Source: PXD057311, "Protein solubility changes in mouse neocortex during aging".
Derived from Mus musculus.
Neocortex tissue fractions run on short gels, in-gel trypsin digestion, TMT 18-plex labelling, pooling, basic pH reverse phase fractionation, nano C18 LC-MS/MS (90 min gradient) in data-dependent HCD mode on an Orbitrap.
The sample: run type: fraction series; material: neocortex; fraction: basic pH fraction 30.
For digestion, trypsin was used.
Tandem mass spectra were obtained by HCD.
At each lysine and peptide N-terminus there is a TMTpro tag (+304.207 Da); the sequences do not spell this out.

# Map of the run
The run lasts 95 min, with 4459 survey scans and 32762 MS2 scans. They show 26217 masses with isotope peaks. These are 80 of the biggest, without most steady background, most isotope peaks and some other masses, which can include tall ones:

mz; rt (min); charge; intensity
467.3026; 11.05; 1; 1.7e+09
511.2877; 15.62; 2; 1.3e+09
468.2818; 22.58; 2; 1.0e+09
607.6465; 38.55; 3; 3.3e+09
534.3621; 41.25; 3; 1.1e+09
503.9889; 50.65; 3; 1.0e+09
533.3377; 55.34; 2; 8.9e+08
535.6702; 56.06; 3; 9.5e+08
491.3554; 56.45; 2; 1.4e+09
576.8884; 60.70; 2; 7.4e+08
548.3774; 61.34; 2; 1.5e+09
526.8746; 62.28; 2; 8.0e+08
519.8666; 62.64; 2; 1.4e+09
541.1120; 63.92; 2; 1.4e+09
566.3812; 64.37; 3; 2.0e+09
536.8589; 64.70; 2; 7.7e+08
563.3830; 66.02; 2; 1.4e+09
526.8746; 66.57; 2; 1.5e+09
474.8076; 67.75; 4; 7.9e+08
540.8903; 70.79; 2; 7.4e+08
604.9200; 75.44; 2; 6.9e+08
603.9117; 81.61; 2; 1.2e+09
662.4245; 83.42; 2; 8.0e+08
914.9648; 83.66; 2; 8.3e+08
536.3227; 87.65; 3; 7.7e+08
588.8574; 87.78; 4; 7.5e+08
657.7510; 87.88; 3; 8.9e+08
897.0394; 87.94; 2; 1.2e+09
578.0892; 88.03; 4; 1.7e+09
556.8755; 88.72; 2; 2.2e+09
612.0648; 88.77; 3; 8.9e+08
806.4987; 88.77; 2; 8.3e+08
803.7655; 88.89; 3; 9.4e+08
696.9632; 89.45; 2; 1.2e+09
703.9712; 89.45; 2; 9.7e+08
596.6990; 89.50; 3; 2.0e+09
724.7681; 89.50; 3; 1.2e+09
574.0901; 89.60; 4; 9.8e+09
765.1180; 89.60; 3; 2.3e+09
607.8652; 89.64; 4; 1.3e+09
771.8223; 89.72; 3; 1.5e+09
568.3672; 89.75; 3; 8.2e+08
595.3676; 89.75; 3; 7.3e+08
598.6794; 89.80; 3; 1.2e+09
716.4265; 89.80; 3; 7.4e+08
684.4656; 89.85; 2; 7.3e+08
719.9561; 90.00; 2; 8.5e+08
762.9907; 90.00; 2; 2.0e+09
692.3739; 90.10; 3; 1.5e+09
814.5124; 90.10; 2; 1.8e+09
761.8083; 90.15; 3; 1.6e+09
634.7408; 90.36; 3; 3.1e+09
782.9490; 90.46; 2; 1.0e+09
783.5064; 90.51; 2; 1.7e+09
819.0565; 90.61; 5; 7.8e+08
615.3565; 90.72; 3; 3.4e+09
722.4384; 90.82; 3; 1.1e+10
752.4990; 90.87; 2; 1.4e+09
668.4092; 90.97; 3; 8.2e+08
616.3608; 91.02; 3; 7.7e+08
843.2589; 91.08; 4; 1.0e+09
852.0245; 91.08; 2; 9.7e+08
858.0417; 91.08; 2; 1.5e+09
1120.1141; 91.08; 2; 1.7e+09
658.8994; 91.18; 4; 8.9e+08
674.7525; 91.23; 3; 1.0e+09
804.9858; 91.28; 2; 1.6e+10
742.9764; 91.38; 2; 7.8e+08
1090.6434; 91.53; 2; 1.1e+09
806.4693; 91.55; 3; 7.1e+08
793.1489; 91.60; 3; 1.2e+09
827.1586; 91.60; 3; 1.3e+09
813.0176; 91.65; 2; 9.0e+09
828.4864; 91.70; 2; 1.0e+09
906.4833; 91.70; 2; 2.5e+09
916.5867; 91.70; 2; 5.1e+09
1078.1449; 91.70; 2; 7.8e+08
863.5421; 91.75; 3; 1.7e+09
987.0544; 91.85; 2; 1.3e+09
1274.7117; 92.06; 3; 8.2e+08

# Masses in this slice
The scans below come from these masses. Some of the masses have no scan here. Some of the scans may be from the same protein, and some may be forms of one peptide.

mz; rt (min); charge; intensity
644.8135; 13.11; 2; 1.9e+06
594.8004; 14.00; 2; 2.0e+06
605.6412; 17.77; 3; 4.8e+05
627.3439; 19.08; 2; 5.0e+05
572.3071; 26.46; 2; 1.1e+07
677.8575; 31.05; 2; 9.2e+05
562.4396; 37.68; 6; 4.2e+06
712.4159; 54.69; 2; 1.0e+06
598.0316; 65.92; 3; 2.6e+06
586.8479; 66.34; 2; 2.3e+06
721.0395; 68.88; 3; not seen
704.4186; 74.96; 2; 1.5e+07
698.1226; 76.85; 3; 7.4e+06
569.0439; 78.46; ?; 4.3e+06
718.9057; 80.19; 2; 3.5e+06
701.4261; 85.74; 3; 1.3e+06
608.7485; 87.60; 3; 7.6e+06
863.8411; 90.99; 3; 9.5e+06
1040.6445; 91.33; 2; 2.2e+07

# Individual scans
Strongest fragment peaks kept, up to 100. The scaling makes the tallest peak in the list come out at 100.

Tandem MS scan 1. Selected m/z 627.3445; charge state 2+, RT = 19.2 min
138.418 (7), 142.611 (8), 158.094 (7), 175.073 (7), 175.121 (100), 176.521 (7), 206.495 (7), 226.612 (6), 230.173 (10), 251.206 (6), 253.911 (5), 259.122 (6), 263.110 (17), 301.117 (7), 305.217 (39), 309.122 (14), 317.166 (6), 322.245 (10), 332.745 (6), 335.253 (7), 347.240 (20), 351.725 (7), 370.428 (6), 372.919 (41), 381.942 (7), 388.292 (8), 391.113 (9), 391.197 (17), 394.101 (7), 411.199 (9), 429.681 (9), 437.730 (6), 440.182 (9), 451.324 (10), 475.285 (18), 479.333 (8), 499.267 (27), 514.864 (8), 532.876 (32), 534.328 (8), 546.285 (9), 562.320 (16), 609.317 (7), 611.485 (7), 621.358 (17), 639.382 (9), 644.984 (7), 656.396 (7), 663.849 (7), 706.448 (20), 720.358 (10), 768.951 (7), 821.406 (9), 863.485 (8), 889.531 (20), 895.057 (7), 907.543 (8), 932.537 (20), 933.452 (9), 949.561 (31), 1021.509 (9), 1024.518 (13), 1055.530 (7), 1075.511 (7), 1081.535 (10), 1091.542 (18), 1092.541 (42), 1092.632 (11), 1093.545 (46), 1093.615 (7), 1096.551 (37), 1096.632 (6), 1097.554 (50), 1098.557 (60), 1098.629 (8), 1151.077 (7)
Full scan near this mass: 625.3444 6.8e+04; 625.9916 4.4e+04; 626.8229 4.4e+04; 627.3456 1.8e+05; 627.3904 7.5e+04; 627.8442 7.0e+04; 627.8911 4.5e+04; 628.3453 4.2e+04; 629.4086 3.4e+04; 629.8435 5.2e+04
What each peak is:
y1-NH3	158.094
y1	175.121
tag ion	305.217
y5++	317.166
y3	391.197
b2	534.328
b3	621.358
y6	720.358
y7	821.406
b5	863.485
Potential peptides: {"QTSIETDR": "95%"}

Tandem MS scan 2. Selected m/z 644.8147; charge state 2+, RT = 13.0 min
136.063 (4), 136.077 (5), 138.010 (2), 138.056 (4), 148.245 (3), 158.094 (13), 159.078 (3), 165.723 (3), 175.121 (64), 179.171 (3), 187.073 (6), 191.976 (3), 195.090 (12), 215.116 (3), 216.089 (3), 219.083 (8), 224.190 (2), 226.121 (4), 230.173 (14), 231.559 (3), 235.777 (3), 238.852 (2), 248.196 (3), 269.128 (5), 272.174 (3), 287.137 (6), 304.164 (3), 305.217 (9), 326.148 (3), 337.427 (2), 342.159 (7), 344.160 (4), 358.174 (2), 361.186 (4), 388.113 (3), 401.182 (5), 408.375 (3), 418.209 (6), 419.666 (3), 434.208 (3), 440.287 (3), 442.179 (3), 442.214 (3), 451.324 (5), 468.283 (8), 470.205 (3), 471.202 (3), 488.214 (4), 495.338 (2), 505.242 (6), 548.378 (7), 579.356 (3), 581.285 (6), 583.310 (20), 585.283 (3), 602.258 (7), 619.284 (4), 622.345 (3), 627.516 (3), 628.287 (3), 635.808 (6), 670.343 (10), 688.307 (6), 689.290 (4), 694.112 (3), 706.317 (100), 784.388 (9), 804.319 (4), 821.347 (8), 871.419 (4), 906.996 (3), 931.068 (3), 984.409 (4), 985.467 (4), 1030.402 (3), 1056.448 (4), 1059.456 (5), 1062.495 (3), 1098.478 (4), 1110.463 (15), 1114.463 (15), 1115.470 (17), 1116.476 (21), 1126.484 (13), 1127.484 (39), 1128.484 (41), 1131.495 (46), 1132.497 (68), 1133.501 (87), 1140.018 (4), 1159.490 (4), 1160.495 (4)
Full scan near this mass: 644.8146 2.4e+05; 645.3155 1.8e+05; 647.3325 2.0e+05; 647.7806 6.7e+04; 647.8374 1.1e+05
What each peak is:
imm Y	136.077
y1-NH3	158.094
y1	175.121
y2-NH3	287.137
y2	304.164
tag ion	305.217
y3-NH3	344.160
y3	361.186
y4-NH3	401.182
y4	418.209
a1	440.287
b1	468.283
y5-NH3	488.214
y5	505.242
b2	583.310
y6-NH3	602.258
y6	619.284
prec-H2O++	635.808
b3	670.343
y7-H2O	688.307
y7-NH3	689.290
y7	706.317
b4	784.388
y8-NH3	804.319
y8	821.347
b5	871.419
b7	985.467
Potential peptides: {"YDSNSGGER": "99%"}

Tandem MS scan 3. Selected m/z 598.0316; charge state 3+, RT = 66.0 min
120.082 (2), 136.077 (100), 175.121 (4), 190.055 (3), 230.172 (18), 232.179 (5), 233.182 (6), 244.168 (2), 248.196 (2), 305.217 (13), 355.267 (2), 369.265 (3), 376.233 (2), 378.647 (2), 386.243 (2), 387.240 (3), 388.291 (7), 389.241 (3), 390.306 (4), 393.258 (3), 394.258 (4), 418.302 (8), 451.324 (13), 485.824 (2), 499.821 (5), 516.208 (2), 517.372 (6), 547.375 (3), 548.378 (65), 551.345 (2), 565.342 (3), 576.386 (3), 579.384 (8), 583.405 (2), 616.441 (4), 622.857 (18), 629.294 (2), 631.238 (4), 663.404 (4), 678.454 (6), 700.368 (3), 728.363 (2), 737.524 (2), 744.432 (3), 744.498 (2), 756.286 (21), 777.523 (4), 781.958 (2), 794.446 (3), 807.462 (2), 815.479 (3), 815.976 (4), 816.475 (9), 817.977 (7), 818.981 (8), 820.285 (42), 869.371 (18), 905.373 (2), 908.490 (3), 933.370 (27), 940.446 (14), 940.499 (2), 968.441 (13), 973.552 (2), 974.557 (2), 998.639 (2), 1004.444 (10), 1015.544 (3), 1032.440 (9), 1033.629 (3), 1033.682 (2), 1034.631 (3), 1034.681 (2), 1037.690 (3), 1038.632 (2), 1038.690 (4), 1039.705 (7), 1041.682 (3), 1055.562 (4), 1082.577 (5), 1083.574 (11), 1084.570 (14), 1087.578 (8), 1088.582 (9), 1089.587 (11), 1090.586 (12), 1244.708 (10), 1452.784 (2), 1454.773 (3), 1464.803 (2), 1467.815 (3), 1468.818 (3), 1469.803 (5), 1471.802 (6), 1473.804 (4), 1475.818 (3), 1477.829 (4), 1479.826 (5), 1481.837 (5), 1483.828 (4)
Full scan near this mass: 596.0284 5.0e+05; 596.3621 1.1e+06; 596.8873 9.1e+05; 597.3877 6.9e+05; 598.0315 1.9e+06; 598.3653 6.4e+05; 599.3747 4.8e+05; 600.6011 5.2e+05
What each peak is:
imm F	120.082
tag ion	305.217
b1++	369.265
y1	451.324
b3++	499.821
y2	548.378
b4++	565.342
b5++	622.857
y3	663.404
b1	737.524
y4	794.446
y5	908.490
b3	998.639
y6	1055.562
b5	1244.708
Potential peptides: {"KFNMDPK": "99%"}

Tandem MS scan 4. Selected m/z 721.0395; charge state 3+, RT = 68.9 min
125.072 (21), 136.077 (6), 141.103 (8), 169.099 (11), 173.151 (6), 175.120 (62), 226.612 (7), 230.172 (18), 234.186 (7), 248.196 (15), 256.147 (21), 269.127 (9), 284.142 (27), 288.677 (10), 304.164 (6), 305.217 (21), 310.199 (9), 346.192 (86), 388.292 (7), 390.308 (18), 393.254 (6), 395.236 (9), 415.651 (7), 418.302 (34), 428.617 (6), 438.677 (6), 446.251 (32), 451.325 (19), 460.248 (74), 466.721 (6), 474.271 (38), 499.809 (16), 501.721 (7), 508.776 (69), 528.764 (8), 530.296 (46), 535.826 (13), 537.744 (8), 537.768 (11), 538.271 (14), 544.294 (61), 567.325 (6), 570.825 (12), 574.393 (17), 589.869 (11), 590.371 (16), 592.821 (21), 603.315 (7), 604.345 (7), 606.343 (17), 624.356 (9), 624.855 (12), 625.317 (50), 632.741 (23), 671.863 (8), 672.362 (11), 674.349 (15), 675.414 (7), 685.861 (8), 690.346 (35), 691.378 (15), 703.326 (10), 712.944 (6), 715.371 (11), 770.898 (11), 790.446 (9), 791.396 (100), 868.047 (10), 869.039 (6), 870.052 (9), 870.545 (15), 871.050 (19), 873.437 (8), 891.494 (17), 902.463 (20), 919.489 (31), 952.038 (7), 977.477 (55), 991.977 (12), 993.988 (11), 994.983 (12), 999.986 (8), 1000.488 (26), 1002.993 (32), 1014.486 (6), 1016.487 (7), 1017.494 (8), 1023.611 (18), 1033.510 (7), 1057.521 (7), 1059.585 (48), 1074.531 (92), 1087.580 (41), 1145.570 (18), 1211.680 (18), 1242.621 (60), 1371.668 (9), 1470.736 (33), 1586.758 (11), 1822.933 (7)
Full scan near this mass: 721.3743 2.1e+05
What each peak is:
int(PA-CO)	141.103
int(PA)	169.099
y1	175.120
int(PW-CO)	256.147
int(PW)	284.142
b2++	288.677
y2	304.164
tag ion	305.217
b3++	346.192
b5++	460.248
y4	474.271
b6++	508.776
y9-H2O++	528.764
y9++	537.768
y9++ 13C	538.271
b7++	544.294
b8++	592.821
y5	603.315
b3-NH3	674.349
b9++	685.861
y6	690.346
b3	691.378
prec-NH3+++	715.371
b11-H2O++	770.898
b4	790.446
y7	791.396
a5	891.494
b5-NH3	902.463
b5	919.489
y8	977.477
a7	1059.585
y9	1074.531
b7	1087.580
y10	1145.570
y11	1242.621
y12	1371.668
y13	1470.736
Potential peptides: {"RDDVEPAPWTSEGIER": "99%"}

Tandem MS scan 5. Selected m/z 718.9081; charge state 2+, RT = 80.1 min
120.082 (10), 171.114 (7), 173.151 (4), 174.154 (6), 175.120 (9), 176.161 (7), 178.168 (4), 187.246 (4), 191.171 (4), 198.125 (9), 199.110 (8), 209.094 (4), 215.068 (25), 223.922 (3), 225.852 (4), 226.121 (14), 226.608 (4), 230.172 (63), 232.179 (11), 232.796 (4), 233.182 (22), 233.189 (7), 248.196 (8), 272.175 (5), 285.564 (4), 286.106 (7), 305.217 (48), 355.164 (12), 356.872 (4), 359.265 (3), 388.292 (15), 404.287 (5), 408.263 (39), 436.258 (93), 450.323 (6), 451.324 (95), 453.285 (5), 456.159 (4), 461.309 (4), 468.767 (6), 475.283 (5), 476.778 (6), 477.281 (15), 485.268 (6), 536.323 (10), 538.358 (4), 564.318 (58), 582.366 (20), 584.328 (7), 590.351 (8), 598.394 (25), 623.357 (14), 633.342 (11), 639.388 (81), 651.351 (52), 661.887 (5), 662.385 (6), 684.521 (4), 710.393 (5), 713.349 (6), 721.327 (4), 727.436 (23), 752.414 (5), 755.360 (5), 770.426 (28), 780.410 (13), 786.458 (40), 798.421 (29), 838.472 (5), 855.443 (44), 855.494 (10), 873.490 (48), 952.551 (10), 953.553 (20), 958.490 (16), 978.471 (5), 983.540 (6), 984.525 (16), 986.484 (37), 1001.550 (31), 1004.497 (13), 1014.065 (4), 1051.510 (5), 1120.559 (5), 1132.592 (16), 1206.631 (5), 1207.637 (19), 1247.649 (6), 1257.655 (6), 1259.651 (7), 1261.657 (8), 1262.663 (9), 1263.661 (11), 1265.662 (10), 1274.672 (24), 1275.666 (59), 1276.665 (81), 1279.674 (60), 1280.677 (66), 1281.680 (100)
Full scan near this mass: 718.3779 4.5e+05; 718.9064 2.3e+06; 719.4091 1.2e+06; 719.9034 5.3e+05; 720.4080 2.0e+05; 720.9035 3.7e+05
What each peak is:
imm F	120.082
tag ion	305.217
a1	408.263
b1	436.258
y1	451.324
a2	536.323
b2	564.318
y2	582.366
a3	623.357
b3-H2O	633.342
y3	639.388
b3	651.351
prec-NH3++	710.393
a4	770.426
b4-H2O	780.410
y4	786.458
b4	798.421
b5	855.443
y5	873.490
a6	958.490
y6-H2O	983.540
y6-NH3	984.525
b6	986.484
y6	1001.550
Potential peptides: {"MQSFGMK": "99%"}

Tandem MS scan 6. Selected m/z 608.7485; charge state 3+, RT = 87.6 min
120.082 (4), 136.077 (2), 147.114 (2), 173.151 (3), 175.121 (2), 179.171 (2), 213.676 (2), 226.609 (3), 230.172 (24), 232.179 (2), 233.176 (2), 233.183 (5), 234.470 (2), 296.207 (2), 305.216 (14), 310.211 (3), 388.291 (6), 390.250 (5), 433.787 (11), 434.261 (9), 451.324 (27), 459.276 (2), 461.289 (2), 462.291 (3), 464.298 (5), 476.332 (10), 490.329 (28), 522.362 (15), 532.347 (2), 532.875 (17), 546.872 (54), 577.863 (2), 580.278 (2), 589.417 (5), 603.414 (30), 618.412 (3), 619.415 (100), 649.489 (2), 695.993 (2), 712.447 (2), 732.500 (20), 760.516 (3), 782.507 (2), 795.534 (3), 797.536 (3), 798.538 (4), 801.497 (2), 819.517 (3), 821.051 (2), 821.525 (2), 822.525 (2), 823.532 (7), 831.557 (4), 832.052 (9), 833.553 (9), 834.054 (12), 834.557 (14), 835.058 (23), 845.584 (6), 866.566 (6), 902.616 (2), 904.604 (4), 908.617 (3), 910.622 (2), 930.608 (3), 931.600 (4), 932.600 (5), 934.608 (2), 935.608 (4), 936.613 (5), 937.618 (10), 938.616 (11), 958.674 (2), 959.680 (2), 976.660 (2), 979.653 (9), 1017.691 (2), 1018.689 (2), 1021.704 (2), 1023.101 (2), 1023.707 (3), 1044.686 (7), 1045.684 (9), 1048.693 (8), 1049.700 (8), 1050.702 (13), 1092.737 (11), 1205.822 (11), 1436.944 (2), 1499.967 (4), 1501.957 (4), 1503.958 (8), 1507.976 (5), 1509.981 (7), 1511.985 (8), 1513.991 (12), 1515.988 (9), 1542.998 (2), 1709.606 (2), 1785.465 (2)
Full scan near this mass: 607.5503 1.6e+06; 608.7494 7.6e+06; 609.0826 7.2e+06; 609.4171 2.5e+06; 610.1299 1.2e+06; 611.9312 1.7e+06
What each peak is:
tag ion	305.216
y3++	310.211
b2++	433.787
b1	434.261
y1	451.324
b3++	490.329
y2	522.362
b4++	546.872
b5++	603.414
y3	619.415
y7++	695.993
y4	732.500
y5	845.584
b2	866.566
y6	958.674
y6 13C	959.680
b3	979.653
b4	1092.737
b5	1205.822
Potential peptides: {"EKLLLPAK": "99%"}

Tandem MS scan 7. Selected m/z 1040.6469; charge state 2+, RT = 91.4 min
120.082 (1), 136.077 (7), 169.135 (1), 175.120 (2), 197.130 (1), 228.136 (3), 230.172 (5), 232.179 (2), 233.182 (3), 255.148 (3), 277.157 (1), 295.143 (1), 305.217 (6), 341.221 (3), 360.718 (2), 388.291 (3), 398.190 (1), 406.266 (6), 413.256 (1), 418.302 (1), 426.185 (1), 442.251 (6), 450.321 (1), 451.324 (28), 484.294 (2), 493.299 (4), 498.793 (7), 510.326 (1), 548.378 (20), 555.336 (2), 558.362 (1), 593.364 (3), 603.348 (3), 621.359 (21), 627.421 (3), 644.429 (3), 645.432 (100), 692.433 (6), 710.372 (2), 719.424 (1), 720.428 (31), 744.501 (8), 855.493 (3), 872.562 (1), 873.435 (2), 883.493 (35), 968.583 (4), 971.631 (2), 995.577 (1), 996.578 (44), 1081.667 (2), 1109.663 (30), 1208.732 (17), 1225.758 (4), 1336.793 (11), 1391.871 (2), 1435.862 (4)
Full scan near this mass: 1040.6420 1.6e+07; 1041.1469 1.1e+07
What each peak is:
imm Y	136.077
int(VP-CO)	169.135
int(VP)	197.130
int(QV)	228.136
int(YL)	277.157
tag ion	305.217
int(IVQ)	341.221
b1	406.266
y1	451.324
b2	493.299
y2	548.378
a3	593.364
b3-H2O	603.348
b3	621.359
y3-H2O	627.421
y3	645.432
a4	692.433
b4	720.428
y4	744.501
a5	855.493
y5	872.562
b5	883.493
a6	968.583
y6	971.631
b6	996.578
a7	1081.667
b7	1109.663
b8	1208.732
b9	1336.793
b10	1435.862
Potential peptides: {"TSQVYLIVQVPPK": "99%"}

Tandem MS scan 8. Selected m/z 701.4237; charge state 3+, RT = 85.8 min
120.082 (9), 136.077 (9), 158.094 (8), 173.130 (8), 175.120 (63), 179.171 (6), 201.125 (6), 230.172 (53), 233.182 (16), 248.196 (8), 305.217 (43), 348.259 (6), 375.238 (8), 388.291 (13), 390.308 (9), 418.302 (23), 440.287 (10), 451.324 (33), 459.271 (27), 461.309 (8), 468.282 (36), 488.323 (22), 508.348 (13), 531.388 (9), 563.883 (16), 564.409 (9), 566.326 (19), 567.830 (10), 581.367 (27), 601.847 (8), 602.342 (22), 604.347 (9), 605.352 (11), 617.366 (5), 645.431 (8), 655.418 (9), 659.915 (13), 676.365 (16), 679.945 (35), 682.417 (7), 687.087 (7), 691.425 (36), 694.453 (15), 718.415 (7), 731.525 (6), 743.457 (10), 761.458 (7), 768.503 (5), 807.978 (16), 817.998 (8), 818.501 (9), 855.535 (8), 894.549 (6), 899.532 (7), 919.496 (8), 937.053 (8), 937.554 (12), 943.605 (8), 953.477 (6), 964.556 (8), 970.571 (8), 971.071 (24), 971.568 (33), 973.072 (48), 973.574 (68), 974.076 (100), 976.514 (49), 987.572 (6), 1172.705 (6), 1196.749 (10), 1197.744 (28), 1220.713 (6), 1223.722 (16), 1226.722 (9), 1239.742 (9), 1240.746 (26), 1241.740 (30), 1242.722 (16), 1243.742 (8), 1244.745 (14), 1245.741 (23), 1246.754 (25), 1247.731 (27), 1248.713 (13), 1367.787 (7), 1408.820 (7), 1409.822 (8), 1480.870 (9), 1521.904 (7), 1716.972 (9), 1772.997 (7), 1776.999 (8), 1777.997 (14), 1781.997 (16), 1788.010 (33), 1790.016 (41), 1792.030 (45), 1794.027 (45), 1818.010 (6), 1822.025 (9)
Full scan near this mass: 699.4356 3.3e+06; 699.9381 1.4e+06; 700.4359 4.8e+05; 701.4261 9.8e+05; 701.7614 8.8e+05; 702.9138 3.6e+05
What each peak is:
imm Y	136.077
y1-NH3	158.094
y1	175.120
tag ion	305.217
y3	375.238
a1	440.287
b1	468.282
y4	488.323
b4++	563.883
b2	581.367
y5	617.366
b3	694.453
y6	718.415
b8++	743.457
y11++	761.458
b9++	807.978
y12++	817.998
y12++ 13C	818.501
y8	919.496
y9	976.514
y10	1408.820
y10 13C	1409.822
y11	1521.904
Potential peptides: {"YILKGSNTELTVR": "99%"}

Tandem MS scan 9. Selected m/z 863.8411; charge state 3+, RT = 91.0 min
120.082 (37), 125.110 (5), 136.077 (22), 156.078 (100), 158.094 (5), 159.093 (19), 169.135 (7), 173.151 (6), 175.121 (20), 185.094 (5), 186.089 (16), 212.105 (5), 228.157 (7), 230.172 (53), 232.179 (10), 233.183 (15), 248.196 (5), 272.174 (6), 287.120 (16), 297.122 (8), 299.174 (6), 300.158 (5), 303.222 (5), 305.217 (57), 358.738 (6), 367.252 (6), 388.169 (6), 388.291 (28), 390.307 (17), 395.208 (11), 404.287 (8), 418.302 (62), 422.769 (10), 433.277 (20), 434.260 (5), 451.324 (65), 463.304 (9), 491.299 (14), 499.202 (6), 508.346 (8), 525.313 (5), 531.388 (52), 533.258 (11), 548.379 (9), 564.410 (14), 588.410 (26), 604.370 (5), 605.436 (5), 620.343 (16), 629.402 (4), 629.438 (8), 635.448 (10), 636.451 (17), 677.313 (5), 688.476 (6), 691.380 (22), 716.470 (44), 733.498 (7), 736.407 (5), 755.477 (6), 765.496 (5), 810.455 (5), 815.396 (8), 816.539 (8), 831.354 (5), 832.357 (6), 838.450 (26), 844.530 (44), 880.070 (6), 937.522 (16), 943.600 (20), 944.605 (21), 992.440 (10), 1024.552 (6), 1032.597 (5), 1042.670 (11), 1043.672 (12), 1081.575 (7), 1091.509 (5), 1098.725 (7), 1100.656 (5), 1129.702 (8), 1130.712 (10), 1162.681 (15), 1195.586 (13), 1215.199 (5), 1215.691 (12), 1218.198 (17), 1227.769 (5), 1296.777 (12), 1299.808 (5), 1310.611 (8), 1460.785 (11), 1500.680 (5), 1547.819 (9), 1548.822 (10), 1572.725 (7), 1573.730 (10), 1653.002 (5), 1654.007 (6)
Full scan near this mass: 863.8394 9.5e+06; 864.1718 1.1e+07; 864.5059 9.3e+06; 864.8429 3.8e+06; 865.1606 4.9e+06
What each peak is:
imm F	120.082
imm W	159.093
tag ion	305.217
y1	451.324
a1	463.304
b1	491.299
b2	620.343
b3	691.380
a4	810.455
b4	838.450
b5	937.522
b6	1024.552
b7	1081.575
y4	1098.725
y5	1227.769
y10	1653.002
y10 13C	1654.007
Potential peptides: {"WEAFVSGPLAETNKK": "99%"}

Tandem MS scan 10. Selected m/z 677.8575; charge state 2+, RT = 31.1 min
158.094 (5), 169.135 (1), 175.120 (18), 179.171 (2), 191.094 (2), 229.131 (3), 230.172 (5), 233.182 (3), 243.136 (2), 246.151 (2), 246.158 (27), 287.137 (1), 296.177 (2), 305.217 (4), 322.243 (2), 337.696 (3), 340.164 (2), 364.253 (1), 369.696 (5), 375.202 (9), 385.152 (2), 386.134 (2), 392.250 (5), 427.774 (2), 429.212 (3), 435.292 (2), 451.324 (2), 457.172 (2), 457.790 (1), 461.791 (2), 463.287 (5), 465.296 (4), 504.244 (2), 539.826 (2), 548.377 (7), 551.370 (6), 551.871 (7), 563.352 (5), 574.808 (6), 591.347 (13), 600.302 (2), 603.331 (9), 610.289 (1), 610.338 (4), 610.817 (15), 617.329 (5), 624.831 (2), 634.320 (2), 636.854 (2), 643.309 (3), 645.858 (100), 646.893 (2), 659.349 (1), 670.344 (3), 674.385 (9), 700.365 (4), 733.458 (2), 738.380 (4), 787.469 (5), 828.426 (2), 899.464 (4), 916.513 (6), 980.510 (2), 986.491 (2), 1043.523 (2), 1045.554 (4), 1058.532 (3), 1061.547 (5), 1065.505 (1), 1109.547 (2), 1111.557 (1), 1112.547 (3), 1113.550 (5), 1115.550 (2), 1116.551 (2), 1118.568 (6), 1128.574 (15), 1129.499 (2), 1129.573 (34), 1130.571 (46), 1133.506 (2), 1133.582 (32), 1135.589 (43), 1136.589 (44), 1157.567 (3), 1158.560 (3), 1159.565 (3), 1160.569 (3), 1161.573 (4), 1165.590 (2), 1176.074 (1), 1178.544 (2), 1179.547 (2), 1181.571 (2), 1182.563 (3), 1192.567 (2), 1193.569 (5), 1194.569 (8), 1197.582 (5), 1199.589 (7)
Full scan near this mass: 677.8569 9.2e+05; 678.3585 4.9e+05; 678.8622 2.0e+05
What each peak is:
y1-NH3	158.094
y1	175.120
y2-NH3	229.131
y2	246.158
tag ion	305.217
a1	364.253
y3	375.202
b1	392.250
a2	435.292
b2	463.287
y4	504.244
a3	563.352
b3	591.347
y5-NH3	600.302
y5	617.329
prec-CH4SO++	645.858
b4-CH4SO	674.385
y6-CH4SO	700.365
b4	738.380
b5-CH4SO	787.469
y7-CH4SO	828.426
y8-CH4SO	899.464
b6-CH4SO	916.513
b6	980.510
b7-CH4SO	1045.554
b7	1109.547
Potential peptides: {"SAQM[+15.9949]LEEAR": "99%"}

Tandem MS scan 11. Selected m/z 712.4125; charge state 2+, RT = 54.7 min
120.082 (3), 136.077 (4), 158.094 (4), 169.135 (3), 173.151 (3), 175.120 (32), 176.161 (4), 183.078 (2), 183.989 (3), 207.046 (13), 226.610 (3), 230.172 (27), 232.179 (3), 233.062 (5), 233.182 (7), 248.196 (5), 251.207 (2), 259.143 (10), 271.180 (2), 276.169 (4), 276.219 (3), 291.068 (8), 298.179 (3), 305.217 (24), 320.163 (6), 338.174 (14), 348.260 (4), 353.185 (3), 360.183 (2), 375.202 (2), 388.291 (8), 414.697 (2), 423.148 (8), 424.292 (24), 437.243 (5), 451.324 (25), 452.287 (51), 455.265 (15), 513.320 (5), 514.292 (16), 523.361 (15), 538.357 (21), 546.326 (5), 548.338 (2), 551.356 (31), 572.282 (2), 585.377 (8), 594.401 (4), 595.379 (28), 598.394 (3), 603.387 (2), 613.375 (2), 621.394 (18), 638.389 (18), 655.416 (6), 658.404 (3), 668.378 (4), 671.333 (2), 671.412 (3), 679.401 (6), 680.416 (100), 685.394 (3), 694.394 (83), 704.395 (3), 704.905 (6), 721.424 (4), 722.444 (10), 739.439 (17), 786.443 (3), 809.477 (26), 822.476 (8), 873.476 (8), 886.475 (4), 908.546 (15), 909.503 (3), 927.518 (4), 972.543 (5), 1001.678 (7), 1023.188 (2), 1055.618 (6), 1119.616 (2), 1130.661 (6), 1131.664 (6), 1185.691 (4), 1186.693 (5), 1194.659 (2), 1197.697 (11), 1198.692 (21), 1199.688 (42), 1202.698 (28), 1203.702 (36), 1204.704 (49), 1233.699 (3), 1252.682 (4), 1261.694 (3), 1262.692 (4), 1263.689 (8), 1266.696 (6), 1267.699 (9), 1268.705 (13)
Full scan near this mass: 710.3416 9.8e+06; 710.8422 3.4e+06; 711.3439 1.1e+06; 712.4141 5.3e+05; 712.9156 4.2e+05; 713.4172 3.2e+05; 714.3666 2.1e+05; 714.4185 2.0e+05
What each peak is:
imm F	120.082
tag ion	305.217
a1	424.292
y5++	437.243
y1	451.324
b1	452.287
a2	523.361
y2	538.357
b2	551.356
y3-CH4SO	621.394
b3	638.389
prec-CH4SO++	680.416
y3	685.394
b4-H2O	721.424
y4-CH4SO	722.444
b4	739.439
y4	786.443
y5-CH4SO	809.477
b5-CH4SO	822.476
y5	873.476
b5	886.475
y6-CH4SO	908.546
b6-CH4SO	909.503
y6	972.543
Potential peptides: {"FVSTM[+15.9949]SK": "99%"}

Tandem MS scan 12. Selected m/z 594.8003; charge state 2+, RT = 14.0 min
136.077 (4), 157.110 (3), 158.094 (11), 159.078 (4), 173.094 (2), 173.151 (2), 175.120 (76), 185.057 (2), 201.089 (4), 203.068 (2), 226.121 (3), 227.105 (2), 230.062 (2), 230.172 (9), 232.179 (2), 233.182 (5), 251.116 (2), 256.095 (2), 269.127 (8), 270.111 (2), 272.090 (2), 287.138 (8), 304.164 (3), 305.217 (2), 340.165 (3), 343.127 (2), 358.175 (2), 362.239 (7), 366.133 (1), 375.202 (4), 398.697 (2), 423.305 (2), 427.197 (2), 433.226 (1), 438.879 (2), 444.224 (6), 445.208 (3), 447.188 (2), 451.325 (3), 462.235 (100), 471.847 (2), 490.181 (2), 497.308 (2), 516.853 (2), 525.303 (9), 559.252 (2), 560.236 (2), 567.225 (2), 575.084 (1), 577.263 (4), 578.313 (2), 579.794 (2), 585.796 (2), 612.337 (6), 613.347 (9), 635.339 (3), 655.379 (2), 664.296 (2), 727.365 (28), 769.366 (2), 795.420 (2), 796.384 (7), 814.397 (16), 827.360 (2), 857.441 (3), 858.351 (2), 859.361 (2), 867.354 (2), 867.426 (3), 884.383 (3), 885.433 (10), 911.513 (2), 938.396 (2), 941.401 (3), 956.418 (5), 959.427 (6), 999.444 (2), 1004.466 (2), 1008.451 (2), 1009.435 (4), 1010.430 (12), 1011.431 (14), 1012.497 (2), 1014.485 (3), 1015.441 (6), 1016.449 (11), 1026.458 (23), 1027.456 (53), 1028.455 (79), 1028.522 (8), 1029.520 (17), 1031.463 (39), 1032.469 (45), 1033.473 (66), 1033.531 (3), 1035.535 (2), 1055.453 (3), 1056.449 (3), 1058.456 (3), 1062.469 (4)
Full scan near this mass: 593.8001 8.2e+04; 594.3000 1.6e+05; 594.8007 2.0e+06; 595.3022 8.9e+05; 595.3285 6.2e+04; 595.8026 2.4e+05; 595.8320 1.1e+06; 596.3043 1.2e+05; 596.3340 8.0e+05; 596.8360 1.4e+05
What each peak is:
imm Y	136.077
y1-H2O	157.110
y1-NH3	158.094
y1	175.120
y2-NH3	287.138
y2	304.164
tag ion	305.217
y3-NH3	358.175
b1	362.239
int(YSD)	366.133
y3	375.202
y4-H2O	444.224
y4-NH3	445.208
y4	462.235
a2	497.308
b2	525.303
y5-H2O	559.252
y5-NH3	560.236
y5	577.263
prec-H2O++	585.796
b3	612.337
y6	664.296
b4	727.365
b5-H2O	796.384
b5	814.397
y7	827.360
a6	857.441
b6-H2O	867.426
b6	885.433
b7	1014.485
Potential peptides: {"GYSDSAER": "99%"}

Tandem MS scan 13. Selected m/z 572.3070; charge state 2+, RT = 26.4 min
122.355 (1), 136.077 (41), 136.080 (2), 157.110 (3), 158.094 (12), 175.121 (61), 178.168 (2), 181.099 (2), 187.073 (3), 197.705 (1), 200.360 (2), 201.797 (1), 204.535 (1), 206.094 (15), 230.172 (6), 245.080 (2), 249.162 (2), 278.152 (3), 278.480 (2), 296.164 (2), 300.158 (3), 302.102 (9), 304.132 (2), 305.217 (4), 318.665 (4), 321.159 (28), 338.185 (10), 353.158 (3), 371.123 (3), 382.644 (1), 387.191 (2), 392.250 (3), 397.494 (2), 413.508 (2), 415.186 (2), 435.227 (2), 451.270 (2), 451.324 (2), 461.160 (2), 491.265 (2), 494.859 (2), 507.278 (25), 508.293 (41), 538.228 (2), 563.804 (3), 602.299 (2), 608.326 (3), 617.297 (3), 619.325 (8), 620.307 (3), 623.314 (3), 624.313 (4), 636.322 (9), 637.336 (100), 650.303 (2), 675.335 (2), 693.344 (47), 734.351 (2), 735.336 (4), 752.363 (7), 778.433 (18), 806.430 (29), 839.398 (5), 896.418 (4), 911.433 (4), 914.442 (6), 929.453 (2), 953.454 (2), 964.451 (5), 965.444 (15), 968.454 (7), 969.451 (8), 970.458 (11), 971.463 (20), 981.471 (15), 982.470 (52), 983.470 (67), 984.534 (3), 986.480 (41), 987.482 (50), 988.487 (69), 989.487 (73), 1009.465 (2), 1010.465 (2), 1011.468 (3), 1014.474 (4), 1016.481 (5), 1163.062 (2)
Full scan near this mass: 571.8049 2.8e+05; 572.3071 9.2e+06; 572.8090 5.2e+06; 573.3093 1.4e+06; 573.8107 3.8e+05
What each peak is:
imm Y	136.077
y1-H2O	157.110
y1-NH3	158.094
y1	175.121
int(EG)	187.073
int(DE)	245.080
int(EGI)	300.158
int(DEG)	302.102
tag ion	305.217
y2-NH3	321.159
y2	338.185
b1	392.250
int(DEGI)	415.186
y3	451.270
y4-NH3	491.265
b2	507.278
y4	508.293
a3	608.326
y5-H2O	619.325
y5-NH3	620.307
b3	636.322
y5	637.336
b4-H2O	675.335
b4	693.344
y6-H2O	734.351
y6-NH3	735.336
y6	752.363
a5	778.433
b5	806.430
Potential peptides: {"SDEGIYR": "99%"}

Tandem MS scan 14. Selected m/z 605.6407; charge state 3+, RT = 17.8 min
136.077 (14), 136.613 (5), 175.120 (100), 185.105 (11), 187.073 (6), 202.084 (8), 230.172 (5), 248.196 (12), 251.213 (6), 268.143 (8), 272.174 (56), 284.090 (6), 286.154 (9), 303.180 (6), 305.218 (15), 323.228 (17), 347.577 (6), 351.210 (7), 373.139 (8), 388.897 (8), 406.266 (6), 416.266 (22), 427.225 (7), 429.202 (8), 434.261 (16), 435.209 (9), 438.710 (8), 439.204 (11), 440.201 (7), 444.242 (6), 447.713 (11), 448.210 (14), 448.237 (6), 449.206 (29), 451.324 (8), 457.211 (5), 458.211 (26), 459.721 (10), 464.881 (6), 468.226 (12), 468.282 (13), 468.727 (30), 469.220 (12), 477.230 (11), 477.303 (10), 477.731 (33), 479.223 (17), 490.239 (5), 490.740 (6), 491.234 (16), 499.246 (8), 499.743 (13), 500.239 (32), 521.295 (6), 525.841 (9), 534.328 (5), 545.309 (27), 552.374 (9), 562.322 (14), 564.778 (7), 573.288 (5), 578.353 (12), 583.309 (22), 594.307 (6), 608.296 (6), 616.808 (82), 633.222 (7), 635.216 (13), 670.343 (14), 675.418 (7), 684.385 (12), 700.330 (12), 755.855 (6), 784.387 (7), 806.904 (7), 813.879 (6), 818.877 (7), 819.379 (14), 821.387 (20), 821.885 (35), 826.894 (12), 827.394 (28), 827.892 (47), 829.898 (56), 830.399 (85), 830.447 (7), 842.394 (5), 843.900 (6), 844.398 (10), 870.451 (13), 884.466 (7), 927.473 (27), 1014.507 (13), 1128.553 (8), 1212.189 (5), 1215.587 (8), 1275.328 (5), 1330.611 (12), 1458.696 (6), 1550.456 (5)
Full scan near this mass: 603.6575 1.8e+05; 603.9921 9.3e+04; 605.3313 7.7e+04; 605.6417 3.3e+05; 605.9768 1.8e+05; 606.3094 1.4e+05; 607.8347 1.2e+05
Against scan 2, the neutral mass is about 526.29 Da heavier. Shared peaks include that scan's b1, b2, b3, b4 and y1.
What each peak is:
imm Y	136.077
y1	175.120
int(SGG)	202.084
y2-NH3	286.154
y2	303.180
tag ion	305.218
y5++	351.210
y3	416.266
y7++	444.242
b1	468.282
y4	545.309
y10-NH3++	564.778
y10++	573.288
b2	583.309
y11-NH3++	608.296
y11++	616.808
b3	670.343
y5-NH3	684.385
b10++	700.330
b4	784.387
y7-NH3	870.451
y8-NH3	927.473
y9-NH3	1014.507
y10-NH3	1128.553
y11-NH3	1215.587
y12-NH3	1330.611
Potential peptides: {"YDSNSGGEREIQR": "99%"}

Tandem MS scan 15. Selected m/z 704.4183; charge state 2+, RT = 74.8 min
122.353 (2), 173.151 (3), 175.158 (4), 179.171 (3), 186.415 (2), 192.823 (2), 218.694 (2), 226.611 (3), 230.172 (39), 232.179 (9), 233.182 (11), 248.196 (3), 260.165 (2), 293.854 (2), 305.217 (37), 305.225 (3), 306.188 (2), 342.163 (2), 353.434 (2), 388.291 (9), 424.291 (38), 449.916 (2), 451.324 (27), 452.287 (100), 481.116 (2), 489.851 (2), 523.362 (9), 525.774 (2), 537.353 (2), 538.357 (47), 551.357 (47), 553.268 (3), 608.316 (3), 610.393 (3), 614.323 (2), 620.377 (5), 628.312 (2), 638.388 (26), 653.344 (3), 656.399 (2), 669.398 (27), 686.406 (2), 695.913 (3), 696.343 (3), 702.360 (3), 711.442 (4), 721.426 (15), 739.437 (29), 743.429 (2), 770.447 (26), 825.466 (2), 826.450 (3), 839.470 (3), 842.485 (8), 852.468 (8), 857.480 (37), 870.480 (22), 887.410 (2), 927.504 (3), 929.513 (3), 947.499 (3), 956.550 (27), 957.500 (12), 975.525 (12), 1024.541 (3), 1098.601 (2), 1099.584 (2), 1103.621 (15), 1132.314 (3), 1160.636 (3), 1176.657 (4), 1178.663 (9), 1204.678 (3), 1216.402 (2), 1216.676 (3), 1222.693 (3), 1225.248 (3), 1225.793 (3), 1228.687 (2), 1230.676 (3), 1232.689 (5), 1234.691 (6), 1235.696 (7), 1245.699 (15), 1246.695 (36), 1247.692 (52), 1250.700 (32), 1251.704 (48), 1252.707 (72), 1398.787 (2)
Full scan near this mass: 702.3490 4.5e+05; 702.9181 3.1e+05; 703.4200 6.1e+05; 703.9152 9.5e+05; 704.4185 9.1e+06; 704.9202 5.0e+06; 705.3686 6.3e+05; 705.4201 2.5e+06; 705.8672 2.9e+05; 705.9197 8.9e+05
Against scan 11, the neutral mass is about 15.99 Da lighter. Shared peaks include scan 11's b1, b2, b3, b4, y1 and y2. Shifted by that mass: scan 11's b5 to 870.480, y3 to 669.398, y4 to 770.447, y5 to 857.480, y6 to 956.550.
What each peak is:
tag ion	305.217
a1	424.291
y1	451.324
b1	452.287
a2	523.362
y2	538.357
b2	551.357
a3	610.393
b3-H2O	620.377
b3	638.388
y3	669.398
a4	711.442
b4-H2O	721.426
b4	739.437
y4	770.447
y5-H2O	839.470
a5	842.485
b5-H2O	852.468
y5	857.480
b5	870.480
y6	956.550
Potential peptides: {"FVSTMSK": "99%"}

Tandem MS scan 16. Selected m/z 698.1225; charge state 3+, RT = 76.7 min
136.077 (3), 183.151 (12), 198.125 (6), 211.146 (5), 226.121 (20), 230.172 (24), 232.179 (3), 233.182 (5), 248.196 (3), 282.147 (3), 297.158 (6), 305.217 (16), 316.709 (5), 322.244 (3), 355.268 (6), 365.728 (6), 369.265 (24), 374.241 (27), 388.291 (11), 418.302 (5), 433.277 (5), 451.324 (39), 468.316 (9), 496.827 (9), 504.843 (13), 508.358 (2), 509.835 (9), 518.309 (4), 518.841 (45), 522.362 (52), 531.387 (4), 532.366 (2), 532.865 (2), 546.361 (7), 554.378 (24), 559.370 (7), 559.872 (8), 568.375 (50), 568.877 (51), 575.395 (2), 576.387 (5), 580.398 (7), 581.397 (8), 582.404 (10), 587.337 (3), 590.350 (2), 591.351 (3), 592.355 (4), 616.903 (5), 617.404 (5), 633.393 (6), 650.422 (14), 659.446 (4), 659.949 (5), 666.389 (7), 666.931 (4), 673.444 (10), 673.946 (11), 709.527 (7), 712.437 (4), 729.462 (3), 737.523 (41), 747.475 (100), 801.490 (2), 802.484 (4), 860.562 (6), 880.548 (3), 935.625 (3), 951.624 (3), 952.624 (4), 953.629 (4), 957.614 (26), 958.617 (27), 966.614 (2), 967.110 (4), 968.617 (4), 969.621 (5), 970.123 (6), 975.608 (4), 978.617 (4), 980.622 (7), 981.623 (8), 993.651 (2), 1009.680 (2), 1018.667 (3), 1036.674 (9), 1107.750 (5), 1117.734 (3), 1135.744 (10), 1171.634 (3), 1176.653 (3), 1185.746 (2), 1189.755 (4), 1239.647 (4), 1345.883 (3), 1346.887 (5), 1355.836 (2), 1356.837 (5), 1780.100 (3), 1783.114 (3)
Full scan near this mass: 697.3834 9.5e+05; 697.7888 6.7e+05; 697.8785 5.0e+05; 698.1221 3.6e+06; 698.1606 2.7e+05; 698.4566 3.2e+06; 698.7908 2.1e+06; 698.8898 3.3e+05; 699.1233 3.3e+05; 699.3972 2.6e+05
What each peak is:
int(PL-CO)	183.151
int(PQ-CO)	198.125
int(PL)	211.146
int(PQ)	226.121
int(PQA)	297.158
tag ion	305.217
y4-NH3++	365.728
b1++	369.265
y4++	374.241
y1	451.324
b3++	468.316
b4-H2O++	509.835
b4++	518.841
y2	522.362
b5-H2O++	559.370
b5-H2O++ 13C	559.872
b5++	568.375
b5++ 13C	568.877
b6++	616.903
b6++ 13C	617.404
y3-NH3	633.393
y3	650.422
b7++	673.444
b7++ 13C	673.946
a1	709.527
y4-H2O	729.462
b1	737.523
y4	747.475
y5	860.562
b3	935.625
y6	957.614
y6 13C	958.617
b4-H2O	1018.667
b4	1036.674
a5	1107.750
b5-H2O	1117.734
b5	1135.744
b7	1345.883
b7 13C	1346.887
y10	1355.836
Potential peptides: {"KPTTVPLPQAK": "99%"}

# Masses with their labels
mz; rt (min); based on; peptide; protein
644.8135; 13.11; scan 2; YDSNSGGER; Psmc1
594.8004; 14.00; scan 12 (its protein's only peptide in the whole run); GYSDSAER; Pde4a (rests on one peptide)
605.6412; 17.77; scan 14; YDSNSGGEREIQR; Psmc1
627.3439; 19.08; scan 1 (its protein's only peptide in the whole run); QTSIETDR; Rabgef1 (rests on one peptide)
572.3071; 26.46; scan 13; SDEGIYR; Ncam2
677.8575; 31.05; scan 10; SAQM[+15.9949]LEEAR; Erc1
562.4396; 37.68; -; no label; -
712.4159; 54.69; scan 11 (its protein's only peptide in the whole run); FVSTM[+15.9949]SK; Pick1 (rests on one peptide)
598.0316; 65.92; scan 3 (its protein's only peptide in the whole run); KFNMDPK; Cyth2 (or a close relative) (rests on one peptide)
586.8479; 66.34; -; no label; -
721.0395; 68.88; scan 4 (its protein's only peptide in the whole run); RDDVEPAPWTSEGIER; Uhrf2 (rests on one peptide)
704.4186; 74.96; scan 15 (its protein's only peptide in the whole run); FVSTMSK; Pick1 (rests on one peptide)
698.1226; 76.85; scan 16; KPTTVPLPQAK; Sec63
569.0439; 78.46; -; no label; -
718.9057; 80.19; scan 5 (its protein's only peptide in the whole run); MQSFGMK; Phgdh (rests on one peptide)
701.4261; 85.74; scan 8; YILKGSNTELTVR; Ncam2
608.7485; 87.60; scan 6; EKLLLPAK; Ncam2
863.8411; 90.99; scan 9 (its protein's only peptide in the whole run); WEAFVSGPLAETNKK; Ppp6r1 (rests on one peptide)
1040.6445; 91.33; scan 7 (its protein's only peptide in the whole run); TSQVYLIVQVPPK; Lsamp (rests on one peptide)

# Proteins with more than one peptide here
- Scans 2 and 14: 2 peptides of 26S proteasome regulatory subunit 4 (Psmc1, P62192). These scans cover residues 295-307 of its 440 residues.
- Scans 6, 8 and 13: 3 peptides of Neural cell adhesion molecule 2 (Ncam2, O35136). These scans cover residues 179-185, 257-269 and 437-444 of its 837 residues.